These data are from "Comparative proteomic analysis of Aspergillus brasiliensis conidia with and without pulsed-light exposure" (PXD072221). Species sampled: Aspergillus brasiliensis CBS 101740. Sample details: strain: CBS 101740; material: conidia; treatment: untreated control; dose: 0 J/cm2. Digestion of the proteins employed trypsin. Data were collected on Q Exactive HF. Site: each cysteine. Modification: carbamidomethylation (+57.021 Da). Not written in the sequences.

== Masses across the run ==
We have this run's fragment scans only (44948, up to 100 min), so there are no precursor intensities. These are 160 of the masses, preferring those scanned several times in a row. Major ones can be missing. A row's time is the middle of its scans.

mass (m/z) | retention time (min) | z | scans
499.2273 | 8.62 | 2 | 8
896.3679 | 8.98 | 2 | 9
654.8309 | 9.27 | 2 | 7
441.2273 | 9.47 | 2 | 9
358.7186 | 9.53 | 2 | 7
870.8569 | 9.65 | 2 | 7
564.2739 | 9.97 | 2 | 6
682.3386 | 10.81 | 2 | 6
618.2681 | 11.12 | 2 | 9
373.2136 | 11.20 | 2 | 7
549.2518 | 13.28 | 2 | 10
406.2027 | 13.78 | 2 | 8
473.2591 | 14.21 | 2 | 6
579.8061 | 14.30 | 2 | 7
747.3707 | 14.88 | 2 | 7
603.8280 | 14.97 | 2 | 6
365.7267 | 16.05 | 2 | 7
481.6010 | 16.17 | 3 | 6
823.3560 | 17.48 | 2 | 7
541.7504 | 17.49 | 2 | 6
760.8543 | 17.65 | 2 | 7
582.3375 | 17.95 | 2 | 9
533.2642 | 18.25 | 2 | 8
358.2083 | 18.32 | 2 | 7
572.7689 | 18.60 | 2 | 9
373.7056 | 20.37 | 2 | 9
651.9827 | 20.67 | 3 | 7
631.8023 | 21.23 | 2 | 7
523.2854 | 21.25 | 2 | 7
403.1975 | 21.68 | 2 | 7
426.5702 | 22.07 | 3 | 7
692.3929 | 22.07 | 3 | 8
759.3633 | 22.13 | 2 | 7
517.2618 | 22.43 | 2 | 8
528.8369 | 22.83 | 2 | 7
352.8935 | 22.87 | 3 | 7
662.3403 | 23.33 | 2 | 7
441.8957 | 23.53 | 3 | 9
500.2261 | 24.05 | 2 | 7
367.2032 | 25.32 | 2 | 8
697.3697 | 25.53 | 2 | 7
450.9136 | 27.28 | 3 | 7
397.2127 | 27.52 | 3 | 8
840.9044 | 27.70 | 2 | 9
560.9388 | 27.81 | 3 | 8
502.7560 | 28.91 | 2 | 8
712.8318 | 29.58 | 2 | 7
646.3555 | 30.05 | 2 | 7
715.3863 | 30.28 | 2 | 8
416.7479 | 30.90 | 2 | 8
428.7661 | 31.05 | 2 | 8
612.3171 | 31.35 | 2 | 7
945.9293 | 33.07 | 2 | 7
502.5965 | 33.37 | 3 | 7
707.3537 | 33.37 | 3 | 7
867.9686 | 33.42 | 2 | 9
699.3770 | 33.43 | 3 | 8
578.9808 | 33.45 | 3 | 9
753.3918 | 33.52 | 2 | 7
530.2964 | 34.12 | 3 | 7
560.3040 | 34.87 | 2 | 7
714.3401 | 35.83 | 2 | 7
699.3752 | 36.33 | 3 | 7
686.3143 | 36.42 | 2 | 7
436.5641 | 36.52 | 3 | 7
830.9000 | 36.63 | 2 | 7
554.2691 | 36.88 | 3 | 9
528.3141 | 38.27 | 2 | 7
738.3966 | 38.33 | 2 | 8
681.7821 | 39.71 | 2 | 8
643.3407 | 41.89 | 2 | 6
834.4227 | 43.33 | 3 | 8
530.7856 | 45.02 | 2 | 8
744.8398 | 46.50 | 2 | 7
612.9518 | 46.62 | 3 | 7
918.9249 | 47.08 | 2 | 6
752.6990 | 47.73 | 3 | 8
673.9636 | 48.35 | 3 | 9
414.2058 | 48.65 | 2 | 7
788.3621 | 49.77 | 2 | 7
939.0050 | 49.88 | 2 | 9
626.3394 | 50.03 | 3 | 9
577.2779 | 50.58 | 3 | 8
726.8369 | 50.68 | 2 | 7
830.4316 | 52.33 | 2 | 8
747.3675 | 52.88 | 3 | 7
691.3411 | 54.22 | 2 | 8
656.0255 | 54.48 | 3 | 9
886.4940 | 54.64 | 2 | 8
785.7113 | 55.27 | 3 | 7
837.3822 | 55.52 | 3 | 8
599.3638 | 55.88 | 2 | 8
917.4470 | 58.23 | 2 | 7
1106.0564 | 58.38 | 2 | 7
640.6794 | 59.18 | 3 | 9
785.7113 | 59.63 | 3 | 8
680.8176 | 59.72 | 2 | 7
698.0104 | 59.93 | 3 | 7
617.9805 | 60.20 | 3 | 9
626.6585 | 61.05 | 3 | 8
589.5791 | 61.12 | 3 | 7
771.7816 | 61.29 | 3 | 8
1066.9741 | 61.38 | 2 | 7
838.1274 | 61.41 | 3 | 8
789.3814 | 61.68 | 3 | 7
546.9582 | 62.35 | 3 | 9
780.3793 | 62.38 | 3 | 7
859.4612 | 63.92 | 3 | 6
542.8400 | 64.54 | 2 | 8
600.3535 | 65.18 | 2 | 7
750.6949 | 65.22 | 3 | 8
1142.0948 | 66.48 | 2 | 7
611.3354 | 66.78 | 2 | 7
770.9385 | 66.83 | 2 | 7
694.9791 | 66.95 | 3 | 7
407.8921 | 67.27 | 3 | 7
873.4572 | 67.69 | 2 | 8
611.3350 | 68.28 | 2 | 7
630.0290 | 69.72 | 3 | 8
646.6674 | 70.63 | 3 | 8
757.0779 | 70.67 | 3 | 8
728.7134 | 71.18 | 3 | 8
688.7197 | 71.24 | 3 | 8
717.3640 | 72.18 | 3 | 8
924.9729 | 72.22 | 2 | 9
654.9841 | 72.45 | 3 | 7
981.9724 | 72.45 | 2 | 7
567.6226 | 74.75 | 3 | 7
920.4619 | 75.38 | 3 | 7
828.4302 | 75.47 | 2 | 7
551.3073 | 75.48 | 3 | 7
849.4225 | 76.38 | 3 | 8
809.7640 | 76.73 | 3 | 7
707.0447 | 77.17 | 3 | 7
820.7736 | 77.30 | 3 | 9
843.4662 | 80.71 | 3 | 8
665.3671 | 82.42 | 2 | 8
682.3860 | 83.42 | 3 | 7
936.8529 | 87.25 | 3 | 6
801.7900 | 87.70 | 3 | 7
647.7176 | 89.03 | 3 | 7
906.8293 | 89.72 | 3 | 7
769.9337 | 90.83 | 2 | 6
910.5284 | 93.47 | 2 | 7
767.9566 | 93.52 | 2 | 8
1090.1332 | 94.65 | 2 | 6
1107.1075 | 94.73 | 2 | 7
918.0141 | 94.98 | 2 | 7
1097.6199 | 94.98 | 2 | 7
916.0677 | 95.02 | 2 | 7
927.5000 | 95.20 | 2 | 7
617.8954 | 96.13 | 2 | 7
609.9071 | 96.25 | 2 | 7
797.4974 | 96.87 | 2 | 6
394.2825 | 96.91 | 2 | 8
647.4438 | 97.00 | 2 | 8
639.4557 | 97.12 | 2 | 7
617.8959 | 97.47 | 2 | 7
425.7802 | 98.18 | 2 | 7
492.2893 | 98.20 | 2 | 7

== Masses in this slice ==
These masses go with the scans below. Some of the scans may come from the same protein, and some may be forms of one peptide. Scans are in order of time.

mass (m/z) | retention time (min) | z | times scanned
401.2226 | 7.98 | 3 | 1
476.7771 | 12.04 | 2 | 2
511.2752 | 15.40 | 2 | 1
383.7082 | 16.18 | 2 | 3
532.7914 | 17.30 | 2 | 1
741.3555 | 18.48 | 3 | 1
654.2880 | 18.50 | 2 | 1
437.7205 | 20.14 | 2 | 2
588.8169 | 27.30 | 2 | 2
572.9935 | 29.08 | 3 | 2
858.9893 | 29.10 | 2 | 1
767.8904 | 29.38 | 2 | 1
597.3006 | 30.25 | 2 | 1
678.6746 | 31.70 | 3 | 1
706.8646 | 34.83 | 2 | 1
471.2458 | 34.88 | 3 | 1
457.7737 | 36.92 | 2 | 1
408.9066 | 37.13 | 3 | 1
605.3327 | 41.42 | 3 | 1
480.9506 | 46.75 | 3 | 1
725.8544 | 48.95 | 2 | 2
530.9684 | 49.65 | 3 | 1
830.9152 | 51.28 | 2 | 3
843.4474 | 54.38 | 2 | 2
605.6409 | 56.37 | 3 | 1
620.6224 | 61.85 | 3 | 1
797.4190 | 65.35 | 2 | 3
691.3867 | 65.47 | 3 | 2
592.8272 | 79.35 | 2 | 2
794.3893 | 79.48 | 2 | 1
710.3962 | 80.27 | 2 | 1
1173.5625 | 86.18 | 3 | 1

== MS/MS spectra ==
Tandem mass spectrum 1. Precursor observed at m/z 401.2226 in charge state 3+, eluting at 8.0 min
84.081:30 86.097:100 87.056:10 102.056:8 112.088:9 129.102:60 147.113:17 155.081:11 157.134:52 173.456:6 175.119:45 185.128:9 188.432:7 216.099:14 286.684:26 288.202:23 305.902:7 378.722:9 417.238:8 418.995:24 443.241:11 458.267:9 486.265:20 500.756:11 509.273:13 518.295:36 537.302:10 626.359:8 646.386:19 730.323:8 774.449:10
Candidates:
1) ALNEQKTEIR: secure, 99%
From: Glucose-6-phosphate 1-dehydrogenase (ASPBRDRAFT_37954, A0A1L9UVB2)
Matched peaks:
175.12 y1 +R
288.20 y2 +I
417.24 y3 +E
518.30 y4 +T
646.39 y5 +K
774.45 y6 +Q
509.27 y8^2 +NE
185.13 b2 +AL
378.72 y6-H2O^2
443.24 y7-H2O^2
500.76 y8-NH3^2
157.13 a2
84.08 imm. K-NH3
86.10 imm. L/I
87.06 imm. N
102.06 imm. E
112.09 imm. R-NH3

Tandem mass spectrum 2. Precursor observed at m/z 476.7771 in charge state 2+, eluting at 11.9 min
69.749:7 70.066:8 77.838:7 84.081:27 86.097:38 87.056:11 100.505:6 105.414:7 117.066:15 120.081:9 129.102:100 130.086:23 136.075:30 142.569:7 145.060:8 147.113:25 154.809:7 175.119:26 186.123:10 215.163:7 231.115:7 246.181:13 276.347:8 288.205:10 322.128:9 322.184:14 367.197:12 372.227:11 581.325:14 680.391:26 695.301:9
Candidates:
1) SGKVTLGYK: secure, 99%
From: Ribosomal protein eL8/eL30/eS12/Gadd45 domain-containing protein (ASPBRDRAFT_186548, A0A1L9U6N6)
Matched peaks:
147.11 y1 +K
367.20 y3 +GY
581.33 y5 +TL
680.39 y6 +V
145.06 b2 +SG
372.23 b4 +KV
129.10 y1-H2O
130.09 y1-NH3
117.07 a2
84.08 imm. K-NH3
86.10 imm. L/I
136.08 imm. Y

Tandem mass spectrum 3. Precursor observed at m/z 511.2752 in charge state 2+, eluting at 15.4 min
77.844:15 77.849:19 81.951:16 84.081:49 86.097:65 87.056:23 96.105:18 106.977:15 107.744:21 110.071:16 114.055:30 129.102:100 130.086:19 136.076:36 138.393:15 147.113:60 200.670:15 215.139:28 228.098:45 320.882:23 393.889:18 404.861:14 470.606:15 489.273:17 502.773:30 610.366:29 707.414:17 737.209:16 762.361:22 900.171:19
Candidates:
1) [Acetyl]-ANSPHGGVLK: secure, 99%
From: Sulfate adenylyltransferase (MET3, A0A1L9V2V9)
Matched peaks:
147.11 y1 +K
610.37 y6
707.41 y7 +P
114.06 b1 +[Acetyl]-A
228.10 b2 +N
762.36 b8
129.10 y1-H2O
130.09 y1-NH3
84.08 imm. K-NH3
86.10 imm. L/I
87.06 imm. N
110.07 imm. H

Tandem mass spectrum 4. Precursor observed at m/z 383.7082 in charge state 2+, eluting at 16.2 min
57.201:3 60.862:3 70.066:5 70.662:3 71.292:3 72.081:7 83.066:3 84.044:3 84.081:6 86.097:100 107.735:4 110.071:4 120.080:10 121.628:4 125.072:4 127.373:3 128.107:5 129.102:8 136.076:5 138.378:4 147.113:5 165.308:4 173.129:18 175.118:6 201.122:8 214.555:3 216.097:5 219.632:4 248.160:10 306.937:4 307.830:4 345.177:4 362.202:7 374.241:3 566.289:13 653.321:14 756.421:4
Candidates:
1) LSGFNTK: probable, 95%
From: DUF7029 domain-containing protein (ASPBRDRAFT_211903, A0A1L9U2F7)
Matched peaks:
147.11 y1 +K
248.16 y2 +T
362.20 y3 +N
566.29 y5 +GF
653.32 y6 +S
201.12 b2 +LS
129.10 y1-H2O
345.18 y3-NH3
173.13 a2
216.10 int. NT
84.08 imm. K-NH3
86.10 imm. L/I
120.08 imm. F

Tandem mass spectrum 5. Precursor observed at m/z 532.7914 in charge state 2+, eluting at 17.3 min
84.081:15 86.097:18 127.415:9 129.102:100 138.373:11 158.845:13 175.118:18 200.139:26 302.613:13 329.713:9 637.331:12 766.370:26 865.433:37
Candidates:
1) AKVEEFVSR: secure, 99%
From: Cytoskeleton organization protein (ASPBRDRAFT_55940, A0A1L9UI29)
Matched peaks:
175.12 y1 +R
637.33 y5
766.37 y6 +E
865.43 y7 +V
200.14 b2 +AK
84.08 imm. K-NH3

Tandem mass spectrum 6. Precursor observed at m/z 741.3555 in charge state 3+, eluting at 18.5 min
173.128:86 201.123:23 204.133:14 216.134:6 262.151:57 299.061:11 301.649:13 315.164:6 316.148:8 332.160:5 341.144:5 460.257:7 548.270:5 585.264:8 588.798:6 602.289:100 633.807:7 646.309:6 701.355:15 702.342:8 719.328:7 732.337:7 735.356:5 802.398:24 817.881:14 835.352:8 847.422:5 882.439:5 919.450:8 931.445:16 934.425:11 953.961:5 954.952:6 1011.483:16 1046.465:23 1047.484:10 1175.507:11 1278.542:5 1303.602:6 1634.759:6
Candidates:
1) SLDGSKPAYKEDETVPQDSR: secure, 99%
From: Glucose-6-phosphate 1-dehydrogenase (ASPBRDRAFT_37954, A0A1L9UVB2)
Matched peaks:
262.15 y2 +SR
602.29 y5 +PQD
301.65 y5^2
701.36 y6 +V
802.40 y7 +T
931.45 y8 +E
1046.47 y9 +D
1175.51 y10 +E
1303.60 y11 +K
1634.76 y14 +PAY
817.88 y14^2
953.96 y17^2 +GSK
1011.48 y18^2 +D
201.12 b2 +SL
316.15 b3 +D
919.45 b9
588.80 b11^2 +KE
646.31 b12^2 +D
585.26 y5-NH3
173.13 a2
735.36 precursor-H2O^3
216.13 int. SK
332.16 int. PAY
341.14 int. PQD
460.26 int. KPAY

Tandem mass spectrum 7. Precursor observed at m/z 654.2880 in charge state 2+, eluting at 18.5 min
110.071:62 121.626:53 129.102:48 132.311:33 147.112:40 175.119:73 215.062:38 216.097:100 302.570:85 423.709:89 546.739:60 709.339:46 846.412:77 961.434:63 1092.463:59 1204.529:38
Candidates:
1) TNMDHEEYLR: secure, 99%
From: Glucose-6-phosphate 1-dehydrogenase (ASPBRDRAFT_37954, A0A1L9UVB2)
Matched peaks:
175.12 y1 +R
709.34 y5
846.41 y6 +H
423.71 y6^2
961.43 y7 +D
1092.46 y8 +M
546.74 y8^2
216.10 b2 +TN
110.07 imm. H

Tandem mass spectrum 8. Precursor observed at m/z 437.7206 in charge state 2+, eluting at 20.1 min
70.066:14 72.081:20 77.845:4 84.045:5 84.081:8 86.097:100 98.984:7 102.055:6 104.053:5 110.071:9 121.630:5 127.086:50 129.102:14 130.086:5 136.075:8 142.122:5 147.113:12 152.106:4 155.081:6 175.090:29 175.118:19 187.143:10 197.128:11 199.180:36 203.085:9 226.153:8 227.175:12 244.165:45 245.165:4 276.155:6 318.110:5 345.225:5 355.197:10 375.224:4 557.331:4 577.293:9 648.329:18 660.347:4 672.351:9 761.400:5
Candidates:
1) AMDAIEPK: probable, 95%
From: Glucose-6-phosphate 1-dehydrogenase (ASPBRDRAFT_37954, A0A1L9UVB2)
Matched peaks:
147.11 y1 +K
244.17 y2 +P
557.33 y5 +AIE
672.35 y6 +D
203.09 b2 +AM
318.11 b3 +D
129.10 y1-H2O
130.09 y1-NH3
226.15 y2-H2O
355.20 y3-H2O
175.09 a2
70.07 imm. P
84.05 imm. E-H2O
84.08 imm. K-NH3
86.10 imm. L/I
102.06 imm. E
104.05 imm. M

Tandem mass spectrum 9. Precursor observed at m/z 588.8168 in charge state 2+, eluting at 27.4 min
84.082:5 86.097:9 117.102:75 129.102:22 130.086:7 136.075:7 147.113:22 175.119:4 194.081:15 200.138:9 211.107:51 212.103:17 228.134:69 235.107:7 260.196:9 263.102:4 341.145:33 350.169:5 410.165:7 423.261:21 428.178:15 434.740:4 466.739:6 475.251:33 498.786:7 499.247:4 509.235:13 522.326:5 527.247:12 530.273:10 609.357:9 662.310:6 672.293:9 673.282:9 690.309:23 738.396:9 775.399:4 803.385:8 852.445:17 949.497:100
Candidates:
1) VQPNESVYIK: secure, 99%
From: Glucose-6-phosphate 1-dehydrogenase (ASPBRDRAFT_37954, A0A1L9UVB2)
Matched peaks:
147.11 y1 +K
260.20 y2 +I
423.26 y3 +Y
522.33 y4 +V
609.36 y5 +S
738.40 y6 +E
852.45 y7 +N
949.50 y8 +P
475.25 y8^2
228.13 b2 +VQ
129.10 y1-H2O
130.09 y1-NH3
466.74 y8-NH3^2
530.27 y9-H2O^2
211.11 b2-NH3
200.14 a2
212.10 int. PN
341.15 int. PNE
350.17 int. SVY
428.18 int. PNES
527.25 int. PNESV
690.31 int. PNESVY
84.08 imm. K-NH3
86.10 imm. L/I
136.08 imm. Y

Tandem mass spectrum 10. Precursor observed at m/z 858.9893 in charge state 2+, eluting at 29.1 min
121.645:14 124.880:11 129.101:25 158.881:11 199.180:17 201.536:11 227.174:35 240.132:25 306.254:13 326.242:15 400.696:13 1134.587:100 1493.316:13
Candidates:
1) IIVEKPFGKDLQSSR: uncertain, 60%
2) none of these: uncertain, 40%
From: Glucose-6-phosphate 1-dehydrogenase (ASPBRDRAFT_37954, A0A1L9UVB2), if the peptide is right
Matched peaks:
1134.59 y10
227.17 b2 +II
326.24 b3 +V
199.18 a2

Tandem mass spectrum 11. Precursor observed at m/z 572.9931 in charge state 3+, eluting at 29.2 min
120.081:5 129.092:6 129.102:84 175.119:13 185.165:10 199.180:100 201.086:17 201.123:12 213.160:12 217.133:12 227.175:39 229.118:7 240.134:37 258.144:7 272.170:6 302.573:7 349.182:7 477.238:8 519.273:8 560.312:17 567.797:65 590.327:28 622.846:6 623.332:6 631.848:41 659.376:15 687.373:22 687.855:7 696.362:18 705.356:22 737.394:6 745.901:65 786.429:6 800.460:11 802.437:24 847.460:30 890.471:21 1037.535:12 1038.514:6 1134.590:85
Candidates:
1) IIVEKPFGKDLQSSR: secure, 99%
From: Glucose-6-phosphate 1-dehydrogenase (ASPBRDRAFT_37954, A0A1L9UVB2)
Matched peaks:
175.12 y1 +R
349.18 y3 +SS
477.24 y4 +Q
590.33 y5 +L
705.36 y6 +D
890.47 y8 +GK
1037.54 y9 +F
519.27 y9^2
1134.59 y10 +P
567.80 y10^2
631.85 y11^2 +K
696.36 y12^2 +E
745.90 y13^2 +V
802.44 y14^2 +I
227.18 b2 +II
622.85 y11-H2O^2
623.33 y11-NH3^2
687.37 y12-H2O^2
687.86 y12-NH3^2
737.39 y13-NH3^2
199.18 a2
185.17 int. IV-CO
201.12 int. VE-CO
213.16 int. IV
229.12 int. VE
240.13 int. EK-H2O
258.14 int. EK
120.08 imm. F

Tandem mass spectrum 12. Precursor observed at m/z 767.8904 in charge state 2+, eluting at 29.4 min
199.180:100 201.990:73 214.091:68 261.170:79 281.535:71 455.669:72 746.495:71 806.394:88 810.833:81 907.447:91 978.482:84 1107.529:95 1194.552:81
Candidates:
1) LLNSEATINSSTER: probable, 90%
From: General negative regulator of transcription subunit 1 (ASPBRDRAFT_30296, A0A1L9UK13)
Matched peaks:
806.39 y7
907.45 y8 +T
978.48 y9 +A
1107.53 y10 +E
1194.55 y11 +S
199.18 a2

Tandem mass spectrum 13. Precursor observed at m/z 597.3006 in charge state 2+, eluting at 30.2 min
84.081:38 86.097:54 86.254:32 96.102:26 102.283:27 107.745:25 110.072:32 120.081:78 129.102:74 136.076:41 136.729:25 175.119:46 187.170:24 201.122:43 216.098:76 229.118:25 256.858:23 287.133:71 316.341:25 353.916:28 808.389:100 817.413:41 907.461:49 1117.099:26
Candidates:
1) TNAVGVNEFSR: probable, 90%
From: Protein CFT1 (ASPBRDRAFT_567132, A0A1L9UIQ7)
Matched peaks:
175.12 y1 +R
808.39 y7
907.46 y8 +V
216.10 b2 +TN
287.13 b3 +A
120.08 imm. F

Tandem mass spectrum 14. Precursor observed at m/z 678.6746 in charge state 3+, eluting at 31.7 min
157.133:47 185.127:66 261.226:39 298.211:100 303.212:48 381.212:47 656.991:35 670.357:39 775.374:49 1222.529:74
Candidates:
1) LATAQLTLGGESGSGESGDKR: uncertain, 60%
2) none of these: uncertain, 40%
From: Eukaryotic translation initiation factor 3 subunit F (ASPBRDRAFT_29199, A0A1L9URA3), if the peptide is right
Matched peaks:
303.21 y2 +KR
1222.53 y13
775.37 y16^2 +LTL
185.13 b2 +LA
157.13 a2

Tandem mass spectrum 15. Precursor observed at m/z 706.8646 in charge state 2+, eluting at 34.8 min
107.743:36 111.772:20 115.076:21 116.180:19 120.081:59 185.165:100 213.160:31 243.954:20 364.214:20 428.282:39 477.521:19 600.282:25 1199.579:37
Candidates:
1) LVFGGDEEHPAIK via the M+1 peak: uncertain, 55%
2) none of these: uncertain, 45%
From: Sulfate adenylyltransferase (MET3, A0A1L9V2V9), if the peptide is right
Matched peaks:
428.28 y4
1199.58 y11
600.28 y11^2
213.16 b2 +LV
185.17 a2
120.08 imm. F

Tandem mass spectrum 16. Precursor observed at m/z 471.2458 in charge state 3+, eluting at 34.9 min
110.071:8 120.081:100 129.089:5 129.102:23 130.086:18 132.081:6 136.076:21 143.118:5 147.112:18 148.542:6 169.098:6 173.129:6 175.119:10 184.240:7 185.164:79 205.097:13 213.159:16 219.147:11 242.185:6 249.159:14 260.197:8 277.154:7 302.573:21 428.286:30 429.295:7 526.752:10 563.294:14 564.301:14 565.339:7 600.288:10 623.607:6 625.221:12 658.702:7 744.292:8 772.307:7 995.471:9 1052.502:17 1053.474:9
Candidates:
1) LVFGGDEEHPAIK: secure, 99%
From: Sulfate adenylyltransferase (MET3, A0A1L9V2V9)
Matched peaks:
147.11 y1 +K
260.20 y2 +I
428.29 y4 +PA
565.34 y5 +H
995.47 y9
1052.50 y10 +G
526.75 y10^2
600.29 y11^2 +F
213.16 b2 +LV
129.10 y1-H2O
130.09 y1-NH3
242.19 y2-H2O
185.16 a2
169.10 int. PA
205.10 int. FG
110.07 imm. H
120.08 imm. F

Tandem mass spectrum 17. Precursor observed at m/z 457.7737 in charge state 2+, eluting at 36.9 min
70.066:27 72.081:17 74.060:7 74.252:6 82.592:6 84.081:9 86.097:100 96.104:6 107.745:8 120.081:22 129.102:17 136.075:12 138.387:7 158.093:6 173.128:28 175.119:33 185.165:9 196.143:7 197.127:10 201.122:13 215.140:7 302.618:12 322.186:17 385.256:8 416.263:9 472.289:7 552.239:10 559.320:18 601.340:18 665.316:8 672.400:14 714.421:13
Candidates:
1) SLINAGLAR: secure, 98%
From: S-adenosylmethionine synthase (ASPBRDRAFT_41640, A0A1L9UQK8)
Matched peaks:
175.12 y1 +R
416.26 y4 +GLA
601.34 y6 +NA
714.42 y7 +I
201.12 b2 +SL
158.09 y1-NH3
173.13 a2
86.10 imm. L/I

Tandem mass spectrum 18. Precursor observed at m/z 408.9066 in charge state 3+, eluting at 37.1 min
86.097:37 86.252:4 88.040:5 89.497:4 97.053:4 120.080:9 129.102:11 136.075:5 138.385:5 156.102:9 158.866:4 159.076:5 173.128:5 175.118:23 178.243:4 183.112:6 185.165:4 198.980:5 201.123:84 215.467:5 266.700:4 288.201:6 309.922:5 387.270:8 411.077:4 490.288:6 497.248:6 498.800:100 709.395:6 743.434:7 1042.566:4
Candidates:
1) DIPRNELVIR: secure, 99%
From: Glucose-6-phosphate 1-dehydrogenase (ASPBRDRAFT_37954, A0A1L9UVB2)
Matched peaks:
175.12 y1 +R
288.20 y2 +I
387.27 y3 +V
743.43 y6 +NEL
498.80 y8^2 +PR
490.29 y8-NH3^2
88.04 a1
201.12 a2
709.40 int. PRNELV
86.10 imm. L/I

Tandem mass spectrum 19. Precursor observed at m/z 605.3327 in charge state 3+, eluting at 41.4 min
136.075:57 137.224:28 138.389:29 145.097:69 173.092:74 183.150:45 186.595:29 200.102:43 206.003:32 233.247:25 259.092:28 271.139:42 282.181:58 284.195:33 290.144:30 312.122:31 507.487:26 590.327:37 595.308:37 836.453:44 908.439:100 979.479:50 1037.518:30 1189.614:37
Candidates:
1) AGAAVIAAPIAPYEESRK: probable, 90%
From: Sulfate adenylyltransferase (MET3, A0A1L9V2V9)
Matched peaks:
908.44 y7
979.48 y8 +A
1189.61 y10 +PI
595.31 y10^2
200.10 b3 +AGA
271.14 b4 +A
282.18 int. API
284.20 int. AVI
136.08 imm. Y

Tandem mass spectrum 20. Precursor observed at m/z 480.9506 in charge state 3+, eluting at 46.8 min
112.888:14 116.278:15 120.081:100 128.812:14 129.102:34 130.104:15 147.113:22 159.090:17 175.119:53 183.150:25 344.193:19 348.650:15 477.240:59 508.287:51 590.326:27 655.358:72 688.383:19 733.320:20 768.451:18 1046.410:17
Candidates:
1) KKTFPALFGLYR: probable, 90%
From: Glucose-6-phosphate 1-dehydrogenase (ASPBRDRAFT_37954, A0A1L9UVB2)
Matched peaks:
175.12 y1 +R
508.29 y4 +GLY
655.36 y5 +F
129.10 b2^2 +KK
120.08 imm. F

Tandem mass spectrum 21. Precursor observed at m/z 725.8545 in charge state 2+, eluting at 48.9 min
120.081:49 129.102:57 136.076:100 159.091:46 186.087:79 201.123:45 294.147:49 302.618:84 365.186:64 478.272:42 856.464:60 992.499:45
Candidates:
1) AGGSWDSQLALAM[Oxidation]K: probable, 90%
From: DUF7029 domain-containing protein (ASPBRDRAFT_211903, A0A1L9U2F7)
Matched peaks:
294.15 y2 +M[Oxidation]K
365.19 y3 +A
478.27 y4 +L
992.50 y9
186.09 b3 +AGG
129.10 y1-H2O
159.09 imm. W

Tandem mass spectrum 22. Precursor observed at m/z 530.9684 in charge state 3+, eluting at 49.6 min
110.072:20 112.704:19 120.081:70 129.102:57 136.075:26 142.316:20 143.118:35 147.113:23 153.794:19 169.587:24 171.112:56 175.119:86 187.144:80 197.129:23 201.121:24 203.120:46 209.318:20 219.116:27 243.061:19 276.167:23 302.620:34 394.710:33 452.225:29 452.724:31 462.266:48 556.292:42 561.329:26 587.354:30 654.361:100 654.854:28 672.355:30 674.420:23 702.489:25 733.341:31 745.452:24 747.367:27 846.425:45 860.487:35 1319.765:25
Candidates:
1) LGLPVNHDALVSVTR: secure, 99%
From: Alpha-1,3-glucosyltransferase (ASPBRDRAFT_187274, A0A1L9U6L0)
Matched peaks:
175.12 y1 +R
276.17 y2 +T
462.27 y4 +SV
561.33 y5 +V
674.42 y6 +L
745.45 y7 +A
860.49 y8 +D
556.29 y10^2 +NH
654.36 y12^2 +PV
171.11 b2 +LG
143.12 a2
110.07 imm. H

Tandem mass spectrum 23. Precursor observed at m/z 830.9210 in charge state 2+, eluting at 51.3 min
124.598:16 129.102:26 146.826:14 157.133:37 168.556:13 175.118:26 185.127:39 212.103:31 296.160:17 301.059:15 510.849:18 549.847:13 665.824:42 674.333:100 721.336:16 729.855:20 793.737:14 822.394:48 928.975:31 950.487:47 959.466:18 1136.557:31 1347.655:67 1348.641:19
Candidates:
1) ALEPNWKEEEIFR: secure, 99%
From: Glucose-6-phosphate 1-dehydrogenase (ASPBRDRAFT_37954, A0A1L9UVB2)
Matched peaks:
175.12 y1 +R
822.39 y6
950.49 y7 +K
1136.56 y8 +W
1347.66 y10 +PN
674.33 y10^2
185.13 b2 +AL
665.82 y10-NH3^2
729.86 y11-H2O^2
296.16 b3-H2O
157.13 a2
212.10 int. PN

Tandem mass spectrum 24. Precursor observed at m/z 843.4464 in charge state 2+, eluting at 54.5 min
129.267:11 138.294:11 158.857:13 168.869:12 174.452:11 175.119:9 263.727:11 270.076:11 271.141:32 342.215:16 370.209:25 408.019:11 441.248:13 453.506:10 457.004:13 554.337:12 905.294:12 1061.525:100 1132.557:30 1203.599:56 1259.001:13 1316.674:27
Candidates:
1) AGAAVIAAPIAPYEESR: probable, 90%
From: Sulfate adenylyltransferase (MET3, A0A1L9V2V9)
Matched peaks:
175.12 y1 +R
1061.53 y9
1132.56 y10 +A
1203.60 y11 +A
1316.67 y12 +I
271.14 b4
370.21 b5 +V
554.34 b7 +IA
342.22 a5

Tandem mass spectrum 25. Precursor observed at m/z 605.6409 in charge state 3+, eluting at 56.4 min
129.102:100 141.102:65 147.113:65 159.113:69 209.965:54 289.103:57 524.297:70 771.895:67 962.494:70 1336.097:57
Candidates:
1) GDVSVSGHIGWSISDGLK via the M+1 peak: uncertain, 60%
2) none of these: uncertain, 40%
From: DUF7029 domain-containing protein (ASPBRDRAFT_211903, A0A1L9U2F7), if the peptide is right
Matched peaks:
147.11 y1 +K
159.11 y3^2 +GL
962.49 y9
771.90 y15^2
129.10 y1-H2O

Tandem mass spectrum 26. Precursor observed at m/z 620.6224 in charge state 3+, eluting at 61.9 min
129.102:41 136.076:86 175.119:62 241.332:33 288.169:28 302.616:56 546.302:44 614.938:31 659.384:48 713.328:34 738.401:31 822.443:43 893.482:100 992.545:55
Candidates:
1) CPTFCAMVAYIKNER: probable, 90%
From: Glucose-6-phosphate 1-dehydrogenase (ASPBRDRAFT_37954, A0A1L9UVB2)
Matched peaks:
175.12 y1 +R
546.30 y4 +KNE
659.38 y5 +I
822.44 y6 +Y
893.48 y7 +A
992.55 y8 +V
713.33 b12-NH3^2
614.94 precursor-NH3^3
136.08 imm. Y

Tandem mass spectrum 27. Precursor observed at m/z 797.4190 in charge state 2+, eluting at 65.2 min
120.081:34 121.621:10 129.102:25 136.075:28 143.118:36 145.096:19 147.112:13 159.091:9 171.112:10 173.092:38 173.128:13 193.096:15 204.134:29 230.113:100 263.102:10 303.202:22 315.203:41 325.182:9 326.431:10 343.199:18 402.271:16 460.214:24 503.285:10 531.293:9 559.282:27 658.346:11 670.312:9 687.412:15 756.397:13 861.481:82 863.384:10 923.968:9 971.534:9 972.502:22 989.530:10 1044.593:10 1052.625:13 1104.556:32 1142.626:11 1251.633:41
Candidates:
1) TAGIFDQPSFQVVGK: secure, 99%
From: DUF7029 domain-containing protein (ASPBRDRAFT_211903, A0A1L9U2F7)
Matched peaks:
147.11 y1 +K
204.13 y2 +G
303.20 y3 +V
402.27 y4 +V
861.48 y8
989.53 y9 +Q
1104.56 y10 +D
1251.63 y11 +F
173.09 b2 +TA
230.11 b3 +G
343.20 b4 +I
129.10 y1-H2O
971.53 y9-H2O
325.18 b4-H2O
145.10 a2
315.20 a4
143.12 int. GI-CO
171.11 int. GI
263.10 int. FD
460.21 int. QPSF
559.28 int. PSFQV
120.08 imm. F

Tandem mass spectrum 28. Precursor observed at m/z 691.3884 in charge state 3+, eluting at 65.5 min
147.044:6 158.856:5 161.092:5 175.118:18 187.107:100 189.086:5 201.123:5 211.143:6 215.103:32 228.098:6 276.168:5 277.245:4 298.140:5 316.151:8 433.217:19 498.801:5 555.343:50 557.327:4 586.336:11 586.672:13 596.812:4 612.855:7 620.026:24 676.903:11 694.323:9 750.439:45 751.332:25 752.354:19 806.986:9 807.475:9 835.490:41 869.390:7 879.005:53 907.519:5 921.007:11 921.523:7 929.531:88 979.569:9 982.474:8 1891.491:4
Candidates:
1) DVTSGIFKDIPRNELVIR: secure, 99%
From: Glucose-6-phosphate 1-dehydrogenase (ASPBRDRAFT_37954, A0A1L9UVB2)
Matched peaks:
175.12 y1 +R
498.80 y8^2
555.34 y9^2 +I
612.86 y10^2 +D
676.90 y11^2 +K
750.44 y12^2 +F
806.99 y13^2 +I
835.49 y14^2 +G
879.01 y15^2 +S
586.34 y15^3
929.53 y16^2 +T
620.03 y16^3
215.10 b2 +DV
316.15 b3 +T
979.57 y8-NH3
298.14 b3-H2O
187.11 a2
161.09 int. TS-CO
189.09 int. TS
201.12 int. VT
211.14 int. IP
276.17 int. FK
586.67 y15^3+i

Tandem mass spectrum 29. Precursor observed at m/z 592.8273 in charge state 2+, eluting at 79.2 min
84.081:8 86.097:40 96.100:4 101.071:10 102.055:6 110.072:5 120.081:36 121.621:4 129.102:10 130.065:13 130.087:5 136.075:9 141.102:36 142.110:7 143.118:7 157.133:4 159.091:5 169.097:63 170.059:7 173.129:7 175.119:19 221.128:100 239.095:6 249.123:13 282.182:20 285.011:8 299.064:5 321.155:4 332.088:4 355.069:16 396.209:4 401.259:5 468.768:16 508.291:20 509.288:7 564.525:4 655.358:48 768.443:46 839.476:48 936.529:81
Relative to scan 20, the neutral mass is about 256.19 Da lighter. The peaks in common include that scan's y1, y4 and y5.
Candidates:
1) TFPALFGLYR: secure, 99%
From: Glucose-6-phosphate 1-dehydrogenase (ASPBRDRAFT_37954, A0A1L9UVB2)
Matched peaks:
175.12 y1 +R
508.29 y4 +GLY
655.36 y5 +F
768.44 y6 +L
839.48 y7 +A
936.53 y8 +P
468.77 y8^2
249.12 b2 +TF
321.16 y2-NH3
221.13 a2
141.10 int. PA-CO
169.10 int. PA
282.18 int. PAL
86.10 imm. L/I
120.08 imm. F
136.08 imm. Y

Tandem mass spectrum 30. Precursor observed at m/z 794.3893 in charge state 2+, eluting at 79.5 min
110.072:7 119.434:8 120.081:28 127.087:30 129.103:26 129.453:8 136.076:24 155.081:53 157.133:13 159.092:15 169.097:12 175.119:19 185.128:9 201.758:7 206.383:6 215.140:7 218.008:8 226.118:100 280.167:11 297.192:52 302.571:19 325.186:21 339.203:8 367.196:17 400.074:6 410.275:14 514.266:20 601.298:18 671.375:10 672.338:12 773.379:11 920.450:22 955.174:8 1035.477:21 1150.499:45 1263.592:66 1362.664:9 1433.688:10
Candidates:
1) GPAVLDDFTASFGYK: secure, 99%
From: Glucose-6-phosphate 1-dehydrogenase (ASPBRDRAFT_37954, A0A1L9UVB2)
Matched peaks:
367.20 y3 +GYK
514.27 y4 +F
601.30 y5 +S
672.34 y6 +A
773.38 y7 +T
920.45 y8 +F
1035.48 y9 +D
1150.50 y10 +D
1263.59 y11 +L
1362.66 y12 +V
1433.69 y13 +A
155.08 b2 +GP
226.12 b3 +A
325.19 b4 +V
129.10 y1-H2O
127.09 a2
297.19 a4
169.10 int. PA
120.08 imm. F
136.08 imm. Y

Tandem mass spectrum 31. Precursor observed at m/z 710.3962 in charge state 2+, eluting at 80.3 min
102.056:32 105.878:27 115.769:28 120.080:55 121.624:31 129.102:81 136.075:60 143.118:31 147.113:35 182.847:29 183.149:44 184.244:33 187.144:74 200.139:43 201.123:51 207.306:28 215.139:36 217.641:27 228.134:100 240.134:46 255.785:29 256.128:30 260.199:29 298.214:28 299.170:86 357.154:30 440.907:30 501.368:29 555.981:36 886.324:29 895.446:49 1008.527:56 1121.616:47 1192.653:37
Candidates:
1) NLAILTIDDIYR: probable, 90%
From: Sulfate adenylyltransferase (MET3, A0A1L9V2V9)
Matched peaks:
895.45 y7
1008.53 y8 +L
1121.62 y9 +I
1192.65 y10 +A
228.13 b2 +NL
299.17 b3 +A
200.14 a2
298.21 int. LAI
136.08 imm. Y

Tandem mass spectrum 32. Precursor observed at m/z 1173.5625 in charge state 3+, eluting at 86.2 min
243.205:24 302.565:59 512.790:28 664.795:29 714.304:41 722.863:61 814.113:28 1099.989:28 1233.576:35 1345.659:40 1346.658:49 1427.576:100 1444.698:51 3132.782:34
Candidates:
1) VPTTSGLFGEGEGLVIAASGVFPGELSCENCYAK via the M+2 peak: uncertain, 60%
2) none of these: uncertain, 40%
From: DUF7029 domain-containing protein (ASPBRDRAFT_211903, A0A1L9U2F7), if the peptide is right
Matched peaks:
1427.58 y12
714.30 y12^2
1345.66 b14
1346.66 b14+i

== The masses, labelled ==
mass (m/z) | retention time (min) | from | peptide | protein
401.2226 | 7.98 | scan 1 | ALNEQKTEIR | Glucose-6-phosphate 1-dehydrogenase (A0A1L9UVB2)
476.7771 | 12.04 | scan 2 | SGKVTLGYK | Ribosomal protein eL8/eL30/eS12/Gadd45 domain-containing protein (A0A1L9U6N6)
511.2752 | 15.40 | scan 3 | [Acetyl]-ANSPHGGVLK | MET3
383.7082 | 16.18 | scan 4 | LSGFNTK | DUF7029 domain-containing protein (A0A1L9U2F7)
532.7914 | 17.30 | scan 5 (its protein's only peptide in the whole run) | AKVEEFVSR | Cytoskeleton organization protein (A0A1L9UI29) (rests on one peptide)
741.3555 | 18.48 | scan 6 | SLDGSKPAYKEDETVPQDSR | Glucose-6-phosphate 1-dehydrogenase (A0A1L9UVB2)
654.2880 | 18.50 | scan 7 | TNMDHEEYLR | Glucose-6-phosphate 1-dehydrogenase (A0A1L9UVB2)
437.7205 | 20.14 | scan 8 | AMDAIEPK | Glucose-6-phosphate 1-dehydrogenase (A0A1L9UVB2)
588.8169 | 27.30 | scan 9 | VQPNESVYIK | Glucose-6-phosphate 1-dehydrogenase (A0A1L9UVB2)
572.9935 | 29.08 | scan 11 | IIVEKPFGKDLQSSR | Glucose-6-phosphate 1-dehydrogenase (A0A1L9UVB2)
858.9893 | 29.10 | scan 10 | IIVEKPFGKDLQSSR (uncertain) | Glucose-6-phosphate 1-dehydrogenase (A0A1L9UVB2), if the peptide is right
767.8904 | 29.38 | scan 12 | LLNSEATINSSTER | General negative regulator of transcription subunit 1 (A0A1L9UK13)
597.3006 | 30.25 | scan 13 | TNAVGVNEFSR | Protein CFT1 (A0A1L9UIQ7)
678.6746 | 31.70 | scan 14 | LATAQLTLGGESGSGESGDKR (uncertain) | Eukaryotic translation initiation factor 3 subunit F (A0A1L9URA3), if the peptide is right
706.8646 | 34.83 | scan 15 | LVFGGDEEHPAIK via the M+1 peak (uncertain) | MET3, if the peptide is right
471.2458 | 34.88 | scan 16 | LVFGGDEEHPAIK | MET3
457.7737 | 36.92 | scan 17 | SLINAGLAR | S-adenosylmethionine synthase (A0A1L9UQK8)
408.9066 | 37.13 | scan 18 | DIPRNELVIR | Glucose-6-phosphate 1-dehydrogenase (A0A1L9UVB2)
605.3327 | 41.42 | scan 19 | AGAAVIAAPIAPYEESRK | MET3
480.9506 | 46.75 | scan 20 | KKTFPALFGLYR | Glucose-6-phosphate 1-dehydrogenase (A0A1L9UVB2)
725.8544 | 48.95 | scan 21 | AGGSWDSQLALAM[Oxidation]K | DUF7029 domain-containing protein (A0A1L9U2F7)
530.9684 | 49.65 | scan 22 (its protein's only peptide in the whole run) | LGLPVNHDALVSVTR | Alpha-1,3-glucosyltransferase (A0A1L9U6L0) (rests on one peptide)
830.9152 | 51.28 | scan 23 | ALEPNWKEEEIFR | Glucose-6-phosphate 1-dehydrogenase (A0A1L9UVB2)
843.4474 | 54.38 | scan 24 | AGAAVIAAPIAPYEESR | MET3
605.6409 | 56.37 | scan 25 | GDVSVSGHIGWSISDGLK via the M+1 peak (uncertain) | DUF7029 domain-containing protein (A0A1L9U2F7), if the peptide is right
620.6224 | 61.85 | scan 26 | CPTFCAMVAYIKNER | Glucose-6-phosphate 1-dehydrogenase (A0A1L9UVB2)
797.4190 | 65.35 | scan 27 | TAGIFDQPSFQVVGK | DUF7029 domain-containing protein (A0A1L9U2F7)
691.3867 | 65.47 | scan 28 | DVTSGIFKDIPRNELVIR | Glucose-6-phosphate 1-dehydrogenase (A0A1L9UVB2)
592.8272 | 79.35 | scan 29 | TFPALFGLYR | Glucose-6-phosphate 1-dehydrogenase (A0A1L9UVB2)
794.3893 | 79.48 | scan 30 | GPAVLDDFTASFGYK | Glucose-6-phosphate 1-dehydrogenase (A0A1L9UVB2)
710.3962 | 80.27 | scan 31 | NLAILTIDDIYR | MET3
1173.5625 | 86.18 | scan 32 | VPTTSGLFGEGEGLVIAASGVFPGELSCENCYAK via the M+2 peak (uncertain) | DUF7029 domain-containing protein (A0A1L9U2F7), if the peptide is right

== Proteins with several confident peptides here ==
- Scans 1, 6, 7, 8, 9, 11, 18, 20, 23, 26, 28, 29 and 30: 13 peptides of Glucose-6-phosphate 1-dehydrogenase (ASPBRDRAFT_37954, A0A1L9UVB2). These scans cover residues 21-32, 48-57, 144-158, 163-175, 271-278, 288-322, 335-344, 349-376 and 462-476 of its 494 residues. Scan 10 may belong here too.
- Scans 3, 16, 19, 24 and 31: 5 peptides of Sulfate adenylyltransferase (MET3, A0A1L9V2V9). These scans cover residues 2-11, 113-124, 133-145 and 468-485 of its 574 residues. Scan 15 may belong here too.
- Scans 4, 21 and 27: 3 peptides of DUF7029 domain-containing protein (ASPBRDRAFT_211903, A0A1L9U2F7). These scans cover residues 377-390, 465-471 and 509-523 of its 809 residues. Scans 25 and 32 may belong here too.